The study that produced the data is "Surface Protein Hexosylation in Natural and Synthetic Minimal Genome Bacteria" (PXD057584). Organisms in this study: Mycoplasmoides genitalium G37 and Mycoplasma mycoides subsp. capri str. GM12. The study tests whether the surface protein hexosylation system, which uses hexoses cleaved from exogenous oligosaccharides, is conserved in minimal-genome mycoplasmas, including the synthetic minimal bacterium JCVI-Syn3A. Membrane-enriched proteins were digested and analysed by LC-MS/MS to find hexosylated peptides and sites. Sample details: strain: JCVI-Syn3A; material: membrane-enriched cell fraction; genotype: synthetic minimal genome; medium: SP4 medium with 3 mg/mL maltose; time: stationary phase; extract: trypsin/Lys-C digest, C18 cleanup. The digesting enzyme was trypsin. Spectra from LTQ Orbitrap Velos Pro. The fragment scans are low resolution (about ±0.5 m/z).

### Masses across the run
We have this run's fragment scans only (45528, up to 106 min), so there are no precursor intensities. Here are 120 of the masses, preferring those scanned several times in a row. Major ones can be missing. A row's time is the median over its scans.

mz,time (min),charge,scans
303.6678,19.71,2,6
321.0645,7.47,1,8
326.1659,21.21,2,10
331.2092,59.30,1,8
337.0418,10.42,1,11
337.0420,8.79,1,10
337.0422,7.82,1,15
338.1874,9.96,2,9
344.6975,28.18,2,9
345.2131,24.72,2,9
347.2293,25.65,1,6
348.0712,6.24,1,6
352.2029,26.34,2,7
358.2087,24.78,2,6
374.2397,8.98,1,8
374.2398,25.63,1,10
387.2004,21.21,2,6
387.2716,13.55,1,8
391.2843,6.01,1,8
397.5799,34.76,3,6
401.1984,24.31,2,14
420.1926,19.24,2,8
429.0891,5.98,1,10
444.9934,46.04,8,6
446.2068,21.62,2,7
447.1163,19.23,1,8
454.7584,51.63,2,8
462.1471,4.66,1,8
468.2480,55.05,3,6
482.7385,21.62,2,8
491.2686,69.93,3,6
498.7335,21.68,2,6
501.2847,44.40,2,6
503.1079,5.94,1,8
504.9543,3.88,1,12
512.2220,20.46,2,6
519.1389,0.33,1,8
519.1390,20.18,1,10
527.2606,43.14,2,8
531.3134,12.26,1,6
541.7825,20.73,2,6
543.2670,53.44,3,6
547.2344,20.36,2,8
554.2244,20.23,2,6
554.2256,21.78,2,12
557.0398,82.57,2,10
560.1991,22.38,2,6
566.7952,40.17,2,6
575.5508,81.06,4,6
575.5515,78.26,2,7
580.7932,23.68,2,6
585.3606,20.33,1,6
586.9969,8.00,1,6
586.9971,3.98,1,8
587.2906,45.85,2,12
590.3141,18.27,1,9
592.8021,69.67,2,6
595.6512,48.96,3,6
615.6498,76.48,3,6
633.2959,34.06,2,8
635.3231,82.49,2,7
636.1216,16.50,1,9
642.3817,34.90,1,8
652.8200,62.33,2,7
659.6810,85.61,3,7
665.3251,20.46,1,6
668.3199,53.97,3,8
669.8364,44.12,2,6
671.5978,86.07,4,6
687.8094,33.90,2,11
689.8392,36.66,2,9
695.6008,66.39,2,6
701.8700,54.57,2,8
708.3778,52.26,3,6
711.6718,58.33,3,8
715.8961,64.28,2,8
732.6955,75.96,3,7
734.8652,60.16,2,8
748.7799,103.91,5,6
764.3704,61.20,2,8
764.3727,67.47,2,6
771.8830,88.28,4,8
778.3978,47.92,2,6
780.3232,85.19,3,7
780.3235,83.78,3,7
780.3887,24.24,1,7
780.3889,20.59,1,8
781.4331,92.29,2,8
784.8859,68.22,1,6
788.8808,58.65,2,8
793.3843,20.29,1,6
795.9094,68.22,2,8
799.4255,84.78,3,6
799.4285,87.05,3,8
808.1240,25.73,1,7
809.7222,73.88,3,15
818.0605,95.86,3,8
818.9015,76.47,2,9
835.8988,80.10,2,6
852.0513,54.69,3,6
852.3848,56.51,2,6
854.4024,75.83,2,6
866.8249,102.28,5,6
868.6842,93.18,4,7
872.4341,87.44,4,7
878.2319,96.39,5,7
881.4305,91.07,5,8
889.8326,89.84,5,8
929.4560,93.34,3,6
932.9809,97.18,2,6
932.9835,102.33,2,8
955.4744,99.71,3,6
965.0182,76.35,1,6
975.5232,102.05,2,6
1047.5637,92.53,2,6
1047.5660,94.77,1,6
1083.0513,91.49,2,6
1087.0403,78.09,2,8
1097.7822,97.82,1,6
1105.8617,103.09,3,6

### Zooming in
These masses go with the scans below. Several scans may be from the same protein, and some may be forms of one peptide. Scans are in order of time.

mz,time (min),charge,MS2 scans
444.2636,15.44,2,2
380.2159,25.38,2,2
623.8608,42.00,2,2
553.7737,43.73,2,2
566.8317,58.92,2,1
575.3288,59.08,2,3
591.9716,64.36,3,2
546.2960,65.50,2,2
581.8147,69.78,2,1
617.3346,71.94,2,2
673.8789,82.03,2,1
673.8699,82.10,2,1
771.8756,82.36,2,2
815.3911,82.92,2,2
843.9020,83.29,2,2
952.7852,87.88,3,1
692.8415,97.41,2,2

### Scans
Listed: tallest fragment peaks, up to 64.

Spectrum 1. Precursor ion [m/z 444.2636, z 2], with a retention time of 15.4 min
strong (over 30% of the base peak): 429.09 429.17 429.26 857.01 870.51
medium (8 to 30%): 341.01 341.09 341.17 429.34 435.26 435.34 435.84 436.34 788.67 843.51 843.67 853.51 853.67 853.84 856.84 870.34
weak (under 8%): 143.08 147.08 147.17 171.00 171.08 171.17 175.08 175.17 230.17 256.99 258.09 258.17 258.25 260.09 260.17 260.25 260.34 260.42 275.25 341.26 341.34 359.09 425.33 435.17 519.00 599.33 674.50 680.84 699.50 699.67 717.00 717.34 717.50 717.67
Fragment ions:
* 717.50 = y6
* 788.67 = y7 +A
* 429.17 = b4
* 258.17 = y2-NH3
* 699.50 = y6-H2O
* 435.34 = p-H2O++
Sequences that fit:
1) VAEEIAKK (prob. 30%)
2) none of these (prob. 70%)

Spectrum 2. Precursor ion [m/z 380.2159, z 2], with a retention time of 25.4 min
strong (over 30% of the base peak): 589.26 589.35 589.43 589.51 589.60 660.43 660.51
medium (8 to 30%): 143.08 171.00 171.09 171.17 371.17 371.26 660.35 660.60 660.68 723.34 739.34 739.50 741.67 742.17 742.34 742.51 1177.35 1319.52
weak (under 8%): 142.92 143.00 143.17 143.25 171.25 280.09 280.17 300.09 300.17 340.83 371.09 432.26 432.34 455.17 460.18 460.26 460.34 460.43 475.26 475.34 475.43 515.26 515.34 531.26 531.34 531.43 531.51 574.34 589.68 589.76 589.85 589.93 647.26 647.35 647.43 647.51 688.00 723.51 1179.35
Fragment ions: none
Sequences that fit: unknown

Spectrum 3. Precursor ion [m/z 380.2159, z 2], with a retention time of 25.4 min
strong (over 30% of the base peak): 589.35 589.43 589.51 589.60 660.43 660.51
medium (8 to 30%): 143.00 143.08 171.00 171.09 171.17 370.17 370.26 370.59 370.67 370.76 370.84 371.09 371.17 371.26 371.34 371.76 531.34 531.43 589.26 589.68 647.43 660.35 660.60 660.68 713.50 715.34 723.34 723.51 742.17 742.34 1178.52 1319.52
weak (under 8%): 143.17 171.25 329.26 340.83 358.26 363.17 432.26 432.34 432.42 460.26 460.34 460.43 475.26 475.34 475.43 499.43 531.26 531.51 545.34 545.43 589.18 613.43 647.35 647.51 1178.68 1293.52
Fragment ions:
* 460.34 = y4
* 589.43 = y5 +E
* 660.51 = y6 +A
* 171.09 = b2 +VA
* 613.43 = b6
* 143.08 = a2
* 371.17 = p-H2O++
Sequences that fit:
1) VAEEIAK (prob. 60%)
2) none of these (prob. 40%)

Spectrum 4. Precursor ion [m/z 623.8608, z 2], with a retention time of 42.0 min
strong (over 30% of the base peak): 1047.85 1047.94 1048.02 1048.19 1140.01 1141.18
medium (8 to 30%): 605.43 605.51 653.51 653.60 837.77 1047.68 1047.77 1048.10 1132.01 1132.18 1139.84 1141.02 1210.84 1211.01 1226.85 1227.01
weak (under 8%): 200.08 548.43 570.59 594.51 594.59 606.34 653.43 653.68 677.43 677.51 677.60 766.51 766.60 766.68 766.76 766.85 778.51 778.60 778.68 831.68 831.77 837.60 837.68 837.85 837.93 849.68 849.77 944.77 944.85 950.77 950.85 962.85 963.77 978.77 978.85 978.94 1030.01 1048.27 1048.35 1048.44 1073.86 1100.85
Fragment ions:
* 653.51 = y7
* 766.68 = y8 +I
* 837.77 = y9 +A
* 950.77 = y10 +I
* 1048.02 = y11 +P
* 594.51 = b6
* 1100.85 = b12
* 849.68 = b10-NH3
Sequences that fit:
1) AKPIAIGGGTYAK (prob. 90%)

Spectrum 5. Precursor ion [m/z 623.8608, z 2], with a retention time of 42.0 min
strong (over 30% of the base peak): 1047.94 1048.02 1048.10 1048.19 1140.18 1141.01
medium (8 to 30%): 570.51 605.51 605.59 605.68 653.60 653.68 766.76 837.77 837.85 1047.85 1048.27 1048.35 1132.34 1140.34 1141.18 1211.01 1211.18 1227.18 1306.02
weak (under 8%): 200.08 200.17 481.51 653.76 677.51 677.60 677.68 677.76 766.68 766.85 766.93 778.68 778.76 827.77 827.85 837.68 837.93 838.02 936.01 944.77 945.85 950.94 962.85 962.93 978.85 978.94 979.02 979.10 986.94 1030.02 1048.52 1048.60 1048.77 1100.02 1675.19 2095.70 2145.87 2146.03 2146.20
Same precursor as scan 4 and at about the same time. The peaks in common include that scan's y7, y8, y9, y10 and y11.
Fragment ions:
* 653.68 = y7
* 766.76 = y8 +I
* 837.77 = y9 +A
* 950.94 = y10 +I
* 1048.02 = y11 +P
* 481.51 = b5
Sequences that fit:
1) AKPIAIGGGTYAK (prob. 90%)

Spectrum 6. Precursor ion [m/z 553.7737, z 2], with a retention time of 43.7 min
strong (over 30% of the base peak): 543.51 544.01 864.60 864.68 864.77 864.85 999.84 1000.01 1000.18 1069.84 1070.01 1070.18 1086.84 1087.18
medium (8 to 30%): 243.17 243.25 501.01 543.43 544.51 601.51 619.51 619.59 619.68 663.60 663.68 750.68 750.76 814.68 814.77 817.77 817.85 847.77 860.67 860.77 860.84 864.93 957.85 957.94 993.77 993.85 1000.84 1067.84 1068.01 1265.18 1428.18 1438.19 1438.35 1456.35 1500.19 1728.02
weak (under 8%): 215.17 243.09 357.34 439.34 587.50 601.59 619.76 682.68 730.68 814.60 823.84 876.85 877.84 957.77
Fragment ions:
* 619.59 = y5
* 750.76 = y6 +M
* 864.77 = y7 +N
* 993.85 = y8 +E
* 243.25 = b2 +IE
* 357.34 = b3 +N
* 601.51 = b5 +MI
* 730.68 = b6 +E
Sequences that fit:
1) IENMIEETK (prob. 75%)
2) none of these (prob. 25%)

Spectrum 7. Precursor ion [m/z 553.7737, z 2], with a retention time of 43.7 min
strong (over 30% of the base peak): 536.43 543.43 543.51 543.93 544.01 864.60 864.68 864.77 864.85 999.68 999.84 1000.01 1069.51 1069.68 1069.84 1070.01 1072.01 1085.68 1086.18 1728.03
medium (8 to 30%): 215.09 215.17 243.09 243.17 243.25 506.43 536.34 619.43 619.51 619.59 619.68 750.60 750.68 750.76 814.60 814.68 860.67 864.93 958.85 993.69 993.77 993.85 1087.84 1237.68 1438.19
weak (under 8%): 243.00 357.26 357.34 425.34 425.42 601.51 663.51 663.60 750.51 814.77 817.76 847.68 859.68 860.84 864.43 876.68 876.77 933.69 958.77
Fragment ions:
* 506.43 = y4
* 619.59 = y5 +I
* 750.68 = y6 +M
* 864.68 = y7 +N
* 993.77 = y8 +E
* 243.17 = b2 +IE
* 357.34 = b3 +N
* 859.68 = b7
* 847.68 = y7-NH3
Sequences that fit:
1) IENMIEETK (prob. 85%)
2) none of these (prob. 15%)

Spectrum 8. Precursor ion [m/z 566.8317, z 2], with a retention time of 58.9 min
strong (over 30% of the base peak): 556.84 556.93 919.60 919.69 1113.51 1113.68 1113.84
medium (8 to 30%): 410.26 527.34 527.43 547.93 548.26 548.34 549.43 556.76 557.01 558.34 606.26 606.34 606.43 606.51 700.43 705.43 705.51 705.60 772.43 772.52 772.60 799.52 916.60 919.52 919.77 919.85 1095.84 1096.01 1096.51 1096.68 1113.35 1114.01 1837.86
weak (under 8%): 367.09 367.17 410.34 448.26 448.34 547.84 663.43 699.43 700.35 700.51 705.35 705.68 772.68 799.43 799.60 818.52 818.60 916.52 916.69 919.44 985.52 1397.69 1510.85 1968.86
Fragment ions:
* 448.34 = y4
* 606.34 = y6 +SA
* 705.51 = y7 +V
* 818.60 = y8 +L
* 919.69 = y9 +T
* 527.34 = b5
* 772.52 = b8 +SAS
* 410.26 = b4-H2O
Sequences that fit:
1) [+57.0215]-GVTLVSASTLK (prob. 35%)
2) none of these (prob. 65%)

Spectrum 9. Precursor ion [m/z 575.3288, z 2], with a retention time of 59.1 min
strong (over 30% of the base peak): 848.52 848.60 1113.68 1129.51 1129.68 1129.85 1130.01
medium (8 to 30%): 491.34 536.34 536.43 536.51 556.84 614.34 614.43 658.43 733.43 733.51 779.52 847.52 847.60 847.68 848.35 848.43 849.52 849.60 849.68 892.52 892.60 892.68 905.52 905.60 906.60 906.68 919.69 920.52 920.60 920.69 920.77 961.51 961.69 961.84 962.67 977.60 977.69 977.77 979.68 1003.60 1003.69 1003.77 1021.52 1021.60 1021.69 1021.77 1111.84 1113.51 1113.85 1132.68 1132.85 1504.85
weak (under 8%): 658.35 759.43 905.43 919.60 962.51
Fragment ions:
* 536.43 = y4
* 779.52 = y6 +QD
* 892.60 = y7 +I
* 1021.69 = y8 +E
* 614.43 = b5
* 1003.69 = b8 +YLI
* 759.43 = b6-H2O
Sequences that fit:
1) KEIQDYLIK (prob. 75%)
2) none of these (prob. 25%)

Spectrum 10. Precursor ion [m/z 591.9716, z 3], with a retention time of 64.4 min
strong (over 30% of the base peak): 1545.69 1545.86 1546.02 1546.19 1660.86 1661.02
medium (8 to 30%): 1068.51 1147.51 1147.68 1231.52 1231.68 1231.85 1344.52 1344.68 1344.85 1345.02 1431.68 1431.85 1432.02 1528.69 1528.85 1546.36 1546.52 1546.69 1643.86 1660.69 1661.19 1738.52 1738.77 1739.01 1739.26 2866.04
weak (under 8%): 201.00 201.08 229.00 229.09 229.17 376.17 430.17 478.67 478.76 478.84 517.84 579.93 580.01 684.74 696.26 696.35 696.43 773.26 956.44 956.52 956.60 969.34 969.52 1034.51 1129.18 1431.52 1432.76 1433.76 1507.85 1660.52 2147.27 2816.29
Fragment ions:
* 969.52 = y8
* 1068.51 = y9 +V
* 1231.68 = y10 +Y
* 1344.68 = y11 +L
* 1431.85 = y12 +S
* 1545.86 = y13 +N
* 1661.02 = y14 +D
* 229.09 = b2 +ID
* 430.17 = b4 +NS
* 1528.85 = y13-NH3
* 1643.86 = y14-NH3
* 201.08 = a2
Sequences that fit:
1) IDNSLYVHQESDLIK (prob. 55%)
2) none of these (prob. 45%)

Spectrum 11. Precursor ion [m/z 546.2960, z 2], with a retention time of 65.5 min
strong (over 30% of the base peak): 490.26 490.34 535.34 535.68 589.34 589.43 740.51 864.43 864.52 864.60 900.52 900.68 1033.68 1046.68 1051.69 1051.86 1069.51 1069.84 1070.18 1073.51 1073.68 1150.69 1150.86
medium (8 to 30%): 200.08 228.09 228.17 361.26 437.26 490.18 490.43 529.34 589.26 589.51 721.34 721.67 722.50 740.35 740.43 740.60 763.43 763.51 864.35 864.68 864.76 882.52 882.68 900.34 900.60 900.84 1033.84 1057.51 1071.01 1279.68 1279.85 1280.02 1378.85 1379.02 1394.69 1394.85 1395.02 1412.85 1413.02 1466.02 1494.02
Fragment ions: none
Sequences that fit: no peptide assigned

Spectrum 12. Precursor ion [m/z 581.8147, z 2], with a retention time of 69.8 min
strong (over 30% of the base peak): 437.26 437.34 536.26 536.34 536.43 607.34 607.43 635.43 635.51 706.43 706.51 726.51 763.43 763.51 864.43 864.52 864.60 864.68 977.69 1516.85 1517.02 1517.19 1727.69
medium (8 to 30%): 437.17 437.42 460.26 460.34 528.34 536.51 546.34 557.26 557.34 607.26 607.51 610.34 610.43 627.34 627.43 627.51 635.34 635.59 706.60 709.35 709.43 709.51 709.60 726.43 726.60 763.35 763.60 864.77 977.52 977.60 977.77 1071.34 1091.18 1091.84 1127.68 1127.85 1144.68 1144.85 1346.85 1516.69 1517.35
Fragment ions:
* 437.26 = y3 +FDR
* 536.34 = y4 +V
* 635.43 = y5 +V
* 763.51 = y6 +Q
* 864.60 = y7 +T
* 977.69 = y8 +I
* 1091.84 = y9 +N
* 546.34 = y9++
* 528.34 = b5
* 627.43 = b6 +V
* 726.51 = b7 +V
* 610.34 = b6-NH3
* 709.43 = b7-NH3
Sequences that fit:
1) ANITQVVFDR (prob. 90%)

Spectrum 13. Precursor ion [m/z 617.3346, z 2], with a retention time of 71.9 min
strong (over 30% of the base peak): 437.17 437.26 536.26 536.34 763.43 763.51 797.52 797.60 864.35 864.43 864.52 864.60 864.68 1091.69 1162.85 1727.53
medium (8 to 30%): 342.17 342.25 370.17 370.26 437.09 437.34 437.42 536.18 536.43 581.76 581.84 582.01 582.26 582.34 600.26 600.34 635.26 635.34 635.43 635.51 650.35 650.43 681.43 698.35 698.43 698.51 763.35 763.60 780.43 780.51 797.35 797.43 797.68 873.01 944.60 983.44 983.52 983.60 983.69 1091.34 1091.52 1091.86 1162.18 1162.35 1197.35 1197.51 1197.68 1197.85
Against scan 12, the neutral mass is about 71.04 Da heavier. The peaks in common include scan 12's y3, y4, y5, y6, y7 and y9. Shifted by that mass, divided by the ion's charge: that scan's b6 to 698.43 (b7 here), b7 to 797.52 (b8 here), y9++ to 582.01 (y10++ here).
Fragment ions:
* 437.26 = y3 +FDR
* 536.26 = y4 +V
* 635.43 = y5 +V
* 763.51 = y6 +Q
* 864.52 = y7 +T
* 1091.69 = y9 +NI
* 1162.85 = y10 +A
* 582.01 = y10++
* 370.17 = b4
* 698.43 = b7 +TQV
* 797.52 = b8 +V
* 944.60 = b9 +F
* 681.43 = b7-NH3
* 780.43 = b8-NH3
* 342.25 = a4
Sequences that fit:
1) AANITQVVFDR (prob. 99%)

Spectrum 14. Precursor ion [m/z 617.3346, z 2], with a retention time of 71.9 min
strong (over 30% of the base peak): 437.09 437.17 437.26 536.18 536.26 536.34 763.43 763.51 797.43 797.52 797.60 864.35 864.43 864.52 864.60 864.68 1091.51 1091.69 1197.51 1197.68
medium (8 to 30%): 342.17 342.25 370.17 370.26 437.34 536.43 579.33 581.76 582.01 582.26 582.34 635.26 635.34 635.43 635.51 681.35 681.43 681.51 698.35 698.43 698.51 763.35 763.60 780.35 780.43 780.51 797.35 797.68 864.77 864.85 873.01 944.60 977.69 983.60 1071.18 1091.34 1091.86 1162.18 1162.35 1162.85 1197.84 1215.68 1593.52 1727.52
The same precursor as scan 13 and at about the same time. Recurring here: scan 13's y3, y4, y5, y6, y7, y9, y10 and y10++.
Fragment ions:
* 437.17 = y3 +FDR
* 536.26 = y4 +V
* 635.43 = y5 +V
* 763.43 = y6 +Q
* 864.52 = y7 +T
* 977.69 = y8 +I
* 1091.69 = y9 +N
* 1162.85 = y10 +A
* 582.01 = y10++
* 370.17 = b4
* 698.43 = b7 +TQV
* 797.52 = b8 +V
* 944.60 = b9 +F
* 681.43 = b7-NH3
* 780.43 = b8-NH3
* 342.17 = a4
Sequences that fit:
1) AANITQVVFDR (prob. 99%)

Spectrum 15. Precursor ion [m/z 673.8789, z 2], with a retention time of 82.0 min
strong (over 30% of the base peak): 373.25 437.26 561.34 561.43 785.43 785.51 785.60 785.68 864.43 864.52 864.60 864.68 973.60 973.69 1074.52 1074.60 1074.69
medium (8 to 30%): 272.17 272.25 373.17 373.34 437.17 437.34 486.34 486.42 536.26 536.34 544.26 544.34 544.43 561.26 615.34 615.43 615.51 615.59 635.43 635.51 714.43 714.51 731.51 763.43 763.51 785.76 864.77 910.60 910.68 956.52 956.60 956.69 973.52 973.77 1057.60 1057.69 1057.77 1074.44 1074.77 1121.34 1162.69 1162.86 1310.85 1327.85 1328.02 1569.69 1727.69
Relative to scan 13, the neutral mass is about 113.09 Da heavier. Recurring here: scan 13's y3, y4, y5, y6, y7 and y10. Moved by the same mass: that scan's b8 to 910.68 (b9 here), b9 to 1057.69 (b10 here).
Fragment ions:
* 437.26 = y3 +FDR
* 536.34 = y4 +V
* 635.43 = y5 +V
* 763.51 = y6 +Q
* 864.60 = y7 +T
* 1162.86 = y10 +ANI
* 910.68 = b9
* 1057.69 = b10 +F
* 272.17 = y2-H2O
Sequences that fit:
1) LAANITQVVFDR (prob. 70%)
2) none of these (prob. 30%)

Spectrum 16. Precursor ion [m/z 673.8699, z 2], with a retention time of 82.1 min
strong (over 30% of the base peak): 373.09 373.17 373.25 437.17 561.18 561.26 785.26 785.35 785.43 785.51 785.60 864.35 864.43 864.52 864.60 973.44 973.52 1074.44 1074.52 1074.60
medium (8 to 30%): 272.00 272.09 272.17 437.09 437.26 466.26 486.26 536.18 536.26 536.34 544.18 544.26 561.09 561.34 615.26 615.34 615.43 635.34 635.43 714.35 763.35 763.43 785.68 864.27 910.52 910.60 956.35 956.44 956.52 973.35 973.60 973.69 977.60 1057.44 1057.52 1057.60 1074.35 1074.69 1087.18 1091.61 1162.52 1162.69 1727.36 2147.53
Compared with scan 13, this peptide measures about 113.07 Da heavier. Shared peaks include that scan's y3, y4, y5, y6, y7, y9 and y10. Moved by the same mass: that scan's b8 to 910.60 (b9 here), b9 to 1057.52 (b10 here).
Fragment ions:
* 437.17 = y3 +FDR
* 536.18 = y4 +V
* 635.34 = y5 +V
* 763.35 = y6 +Q
* 864.43 = y7 +T
* 977.60 = y8 +I
* 1091.61 = y9 +N
* 1162.69 = y10 +A
* 910.60 = b9
* 1057.52 = b10 +F
* 272.09 = y2-H2O
* 466.26 = b5-NH3
Sequences that fit:
1) LAANITQVVFDR (prob. 90%)

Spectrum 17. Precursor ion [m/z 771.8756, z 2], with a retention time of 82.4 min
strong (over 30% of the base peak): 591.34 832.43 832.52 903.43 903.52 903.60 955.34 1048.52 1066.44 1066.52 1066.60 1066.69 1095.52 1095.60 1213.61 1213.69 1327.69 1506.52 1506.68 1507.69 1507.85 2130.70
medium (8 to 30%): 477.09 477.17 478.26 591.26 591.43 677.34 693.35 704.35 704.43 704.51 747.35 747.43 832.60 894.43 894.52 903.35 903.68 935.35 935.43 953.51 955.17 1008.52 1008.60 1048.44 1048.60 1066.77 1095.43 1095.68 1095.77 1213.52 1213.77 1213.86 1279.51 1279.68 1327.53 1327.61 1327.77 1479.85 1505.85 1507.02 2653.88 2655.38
Fragment ions:
* 478.26 = y4
* 591.34 = y5 +I
* 704.43 = y6 +I
* 832.52 = y7 +Q
* 903.52 = y8 +A
* 1066.60 = y9 +Y
* 1213.61 = y10 +F
* 1327.69 = y11 +N
* 477.17 = b4
* 693.35 = b6-H2O
* 935.43 = b8-NH3
* 1048.52 = b9-NH3 or y9-H2O
Sequences that fit:
1) NTNFYAQIIDDTK (prob. 99%)

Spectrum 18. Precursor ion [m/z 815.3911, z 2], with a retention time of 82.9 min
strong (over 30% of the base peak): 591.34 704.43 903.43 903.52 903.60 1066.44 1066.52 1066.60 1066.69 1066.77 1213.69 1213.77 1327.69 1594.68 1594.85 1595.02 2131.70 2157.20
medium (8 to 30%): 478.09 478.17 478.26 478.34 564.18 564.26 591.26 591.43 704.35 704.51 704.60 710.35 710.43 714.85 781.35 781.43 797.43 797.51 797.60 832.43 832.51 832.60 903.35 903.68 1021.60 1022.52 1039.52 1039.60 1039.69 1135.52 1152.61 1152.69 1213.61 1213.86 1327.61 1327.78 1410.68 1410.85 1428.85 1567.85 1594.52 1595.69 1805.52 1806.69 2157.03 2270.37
Relative to scan 17, the neutral mass is about 87.03 Da heavier. Recurring here: scan 17's y4, y5, y6, y7, y8, y9, y10 and y11. Moved by the same mass: scan 17's b4 to 564.26 (b5 here).
Fragment ions:
* 478.17 = y4
* 591.34 = y5 +I
* 704.43 = y6 +I
* 832.43 = y7 +Q
* 903.52 = y8 +A
* 1066.60 = y9 +Y
* 1213.69 = y10 +F
* 1327.69 = y11 +N
* 1428.85 = y12 +T
* 714.85 = y12++
* 564.26 = b5
* 1039.52 = b9
* 1152.61 = b10 +I
* 1410.68 = y12-H2O
* 710.35 = b6-NH3
* 781.35 = b7-NH3
* 1021.60 = b9-H2O
* 1022.52 = b9-NH3
* 1135.52 = b10-NH3
Sequences that fit:
1) SNTNFYAQIIDDTK (prob. 99%)

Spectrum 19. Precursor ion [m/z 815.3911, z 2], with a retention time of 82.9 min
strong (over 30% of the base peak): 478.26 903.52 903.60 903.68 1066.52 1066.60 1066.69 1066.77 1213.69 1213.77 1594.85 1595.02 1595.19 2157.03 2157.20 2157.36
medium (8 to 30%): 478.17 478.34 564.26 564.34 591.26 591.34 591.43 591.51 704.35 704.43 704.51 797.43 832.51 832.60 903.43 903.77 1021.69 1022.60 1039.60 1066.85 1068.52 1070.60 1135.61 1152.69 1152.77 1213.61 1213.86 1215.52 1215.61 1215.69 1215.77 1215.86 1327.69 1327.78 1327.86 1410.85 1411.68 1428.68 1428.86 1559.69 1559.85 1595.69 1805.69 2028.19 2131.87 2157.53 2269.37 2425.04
Same precursor as scan 18 and at about the same time. Recurring here: that scan's y5, y6, y7, y8, y9, y10, y11 and y12.
Fragment ions:
* 478.26 = y4
* 591.34 = y5 +I
* 704.51 = y6 +I
* 832.60 = y7 +Q
* 903.60 = y8 +A
* 1066.69 = y9 +Y
* 1213.69 = y10 +F
* 1327.78 = y11 +N
* 1428.86 = y12 +T
* 564.26 = b5
* 1039.60 = b9
* 1152.69 = b10 +I
* 1410.85 = y12-H2O
* 1021.69 = b9-H2O
* 1135.61 = b10-NH3
* 1411.68 = y12-H2O isotope
Sequences that fit:
1) SNTNFYAQIIDDTK (prob. 90%)

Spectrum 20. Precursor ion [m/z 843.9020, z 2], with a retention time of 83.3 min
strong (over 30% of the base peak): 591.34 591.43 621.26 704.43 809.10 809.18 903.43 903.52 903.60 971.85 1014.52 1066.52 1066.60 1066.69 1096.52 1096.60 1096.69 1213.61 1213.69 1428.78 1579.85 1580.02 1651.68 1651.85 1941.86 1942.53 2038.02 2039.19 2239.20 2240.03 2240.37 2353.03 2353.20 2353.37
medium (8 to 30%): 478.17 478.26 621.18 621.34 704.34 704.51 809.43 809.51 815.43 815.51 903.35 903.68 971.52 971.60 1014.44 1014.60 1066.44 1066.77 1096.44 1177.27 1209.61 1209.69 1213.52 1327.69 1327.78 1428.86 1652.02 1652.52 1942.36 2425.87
Fragment ions:
* 478.17 = y4
* 591.34 = y5 +I
* 704.43 = y6 +I
* 903.52 = y8 +AQ
* 1066.60 = y9 +Y
* 1213.61 = y10 +F
* 1327.69 = y11 +N
* 1428.78 = y12 +T
* 621.26 = b5
* 1096.60 = b9
* 1209.69 = b10 +I
* 815.43 = y7-NH3
Sequences that fit:
1) [+57.0215]-SNTNFYAQIIDDTK (prob. 35%)
2) none of these (prob. 65%)

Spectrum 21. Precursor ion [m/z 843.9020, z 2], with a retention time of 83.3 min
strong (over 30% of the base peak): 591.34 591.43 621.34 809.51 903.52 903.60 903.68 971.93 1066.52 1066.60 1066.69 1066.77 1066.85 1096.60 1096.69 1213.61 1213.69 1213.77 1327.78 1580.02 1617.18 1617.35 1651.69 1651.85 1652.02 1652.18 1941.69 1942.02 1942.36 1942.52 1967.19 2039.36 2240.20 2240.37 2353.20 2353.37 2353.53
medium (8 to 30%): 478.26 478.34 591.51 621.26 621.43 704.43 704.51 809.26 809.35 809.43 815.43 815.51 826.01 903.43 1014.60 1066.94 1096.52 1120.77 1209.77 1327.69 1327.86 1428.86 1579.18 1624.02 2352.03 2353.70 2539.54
Fragment ions:
* 478.26 = y4
* 591.43 = y5 +I
* 704.51 = y6 +I
* 903.60 = y8 +AQ
* 1066.69 = y9 +Y
* 1213.69 = y10 +F
* 1327.78 = y11 +N
* 1428.86 = y12 +T
* 621.34 = b5
* 1096.60 = b9
* 1209.77 = b10 +I
* 815.51 = y7-NH3
Sequences that fit:
1) [+57.0215]-SNTNFYAQIIDDTK (prob. 35%)
2) none of these (prob. 65%)

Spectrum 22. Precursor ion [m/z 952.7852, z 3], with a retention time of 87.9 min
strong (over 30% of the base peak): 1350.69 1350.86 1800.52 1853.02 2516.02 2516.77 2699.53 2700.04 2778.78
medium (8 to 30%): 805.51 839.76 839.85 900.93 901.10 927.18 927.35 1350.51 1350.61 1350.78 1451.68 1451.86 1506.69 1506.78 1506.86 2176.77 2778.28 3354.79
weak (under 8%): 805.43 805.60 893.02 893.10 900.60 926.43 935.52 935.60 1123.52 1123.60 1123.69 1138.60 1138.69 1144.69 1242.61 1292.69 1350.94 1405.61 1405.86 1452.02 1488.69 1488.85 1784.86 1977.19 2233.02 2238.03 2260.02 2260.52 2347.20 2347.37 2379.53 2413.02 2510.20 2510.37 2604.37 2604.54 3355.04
Fragment ions:
* 805.51 = y7
* 1138.69 = y10 +GEF
* 1350.69 = y12 +PD
* 1451.86 = y13 +T
* 1784.86 = y16 +LGY
* 893.10 = y16++
* 1242.61 = b12
* 1405.61 = b13 +Y
* 1506.86 = b14 +T
* 2347.20 = b22
* 2510.20 = b23 +Y
* 935.60 = y8-NH3
* 1123.69 = y21-H2O++
* 1488.69 = b14-H2O
Sequences that fit:
1) TYVNDHGVADLGYTPDGEFPVVYAEK (prob. 90%)

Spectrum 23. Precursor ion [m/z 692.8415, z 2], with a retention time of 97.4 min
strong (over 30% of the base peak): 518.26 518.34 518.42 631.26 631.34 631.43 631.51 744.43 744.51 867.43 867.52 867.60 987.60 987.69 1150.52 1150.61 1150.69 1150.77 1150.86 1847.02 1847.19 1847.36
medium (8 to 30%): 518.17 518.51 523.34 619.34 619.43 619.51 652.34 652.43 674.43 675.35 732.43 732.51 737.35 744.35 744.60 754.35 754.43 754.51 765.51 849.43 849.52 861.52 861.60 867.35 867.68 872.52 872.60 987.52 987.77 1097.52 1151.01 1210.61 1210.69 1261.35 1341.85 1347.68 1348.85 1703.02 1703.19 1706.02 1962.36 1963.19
Fragment ions:
* 518.34 = y4
* 631.43 = y5 +I
* 744.51 = y6 +L
* 872.52 = y7 +Q
* 987.60 = y8 +D
* 1150.69 = y9 +Y
* 754.43 = b6
* 867.52 = b7 +I
* 1097.52 = b9 +DD
* 1210.69 = b10 +I
* 737.35 = b6-NH3
* 849.43 = b7-H2O
Sequences that fit:
1) SFYDQLIDDIR (prob. 90%)

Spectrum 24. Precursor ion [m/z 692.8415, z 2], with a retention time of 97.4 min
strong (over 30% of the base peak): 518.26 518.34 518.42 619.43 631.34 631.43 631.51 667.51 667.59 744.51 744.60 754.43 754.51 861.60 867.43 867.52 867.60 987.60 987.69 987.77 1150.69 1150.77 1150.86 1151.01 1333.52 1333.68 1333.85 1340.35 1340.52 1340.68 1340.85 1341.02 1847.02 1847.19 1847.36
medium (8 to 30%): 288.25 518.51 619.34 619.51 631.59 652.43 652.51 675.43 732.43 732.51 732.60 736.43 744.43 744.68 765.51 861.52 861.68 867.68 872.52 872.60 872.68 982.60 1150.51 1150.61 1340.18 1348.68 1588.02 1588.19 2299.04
Same precursor as scan 23 and at about the same time. Recurring here: scan 23's b6, b7, y4, y5, y6, y7, y8 and y9.
Fragment ions:
* 288.25 = y2 +IR
* 518.34 = y4 +DD
* 631.43 = y5 +I
* 744.60 = y6 +L
* 872.60 = y7 +Q
* 987.69 = y8 +D
* 1150.69 = y9 +Y
* 754.43 = b6
* 867.52 = b7 +I
* 982.60 = b8 +D
* 736.43 = b6-H2O
Sequences that fit:
1) SFYDQLIDDIR (prob. 90%)

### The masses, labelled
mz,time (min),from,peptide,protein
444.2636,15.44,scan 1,VAEEIAKK (only a guess),"rplR, if the peptide is right"
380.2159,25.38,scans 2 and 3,VAEEIAK (uncertain),"rplR, if the peptide is right"
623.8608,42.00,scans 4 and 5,AKPIAIGGGTYAK,Dipeptidase family protein (A0AAE2EJ09)
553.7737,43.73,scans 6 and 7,IENMIEETK,phoU
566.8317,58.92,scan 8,[+57.0215]-GVTLVSASTLK (only a guess),"rplR, if the peptide is right"
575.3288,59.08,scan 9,KEIQDYLIK (uncertain),"Dipeptidase family protein (A0AAE2EJ09), if the peptide is right"
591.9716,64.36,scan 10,IDNSLYVHQESDLIK (uncertain),"Dipeptidase family protein (A0AAE2EJ09), if the peptide is right"
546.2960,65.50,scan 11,unknown,-
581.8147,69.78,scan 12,ANITQVVFDR,rplR
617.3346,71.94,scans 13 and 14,AANITQVVFDR,rplR
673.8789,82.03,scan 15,LAANITQVVFDR (uncertain),"rplR, if the peptide is right"
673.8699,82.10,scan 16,LAANITQVVFDR,rplR
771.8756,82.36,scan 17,NTNFYAQIIDDTK,rplR
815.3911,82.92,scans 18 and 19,SNTNFYAQIIDDTK,rplR
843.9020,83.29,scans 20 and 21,[+57.0215]-SNTNFYAQIIDDTK (only a guess),"rplR, if the peptide is right"
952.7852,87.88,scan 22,TYVNDHGVADLGYTPDGEFPVVYAEK,Dipeptidase family protein (A0AAE2EJ09)
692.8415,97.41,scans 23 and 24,SFYDQLIDDIR,phoU

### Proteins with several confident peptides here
- Scans 4, 5 and 22: 2 peptides of Dipeptidase family protein (TS59_0605, A0AAE2EJ09, Mycoplasma mycoides). These scans cover residues 163-188 and 390-402 of its 449 residues. Scans 9 and 10 may belong here too.
- Scans 7, 23 and 24: 2 peptides of Phosphate transport system regulatory protein PhoU (phoU, A0AAE2EID1, Mycoplasma mycoides). These scans cover residues 18-26 and 162-172 of its 224 residues. Scan 6 may belong here too.
- Scans 12, 13, 14, 16, 17, 18 and 19: 5 peptides of Large ribosomal subunit protein uL18 (rplR, Q6MSP1, Mycoplasma mycoides). These scans cover residues 34-47 and 82-93 of its 116 residues. Scans 1, 3, 8, 15, 20 and 21 may belong here too.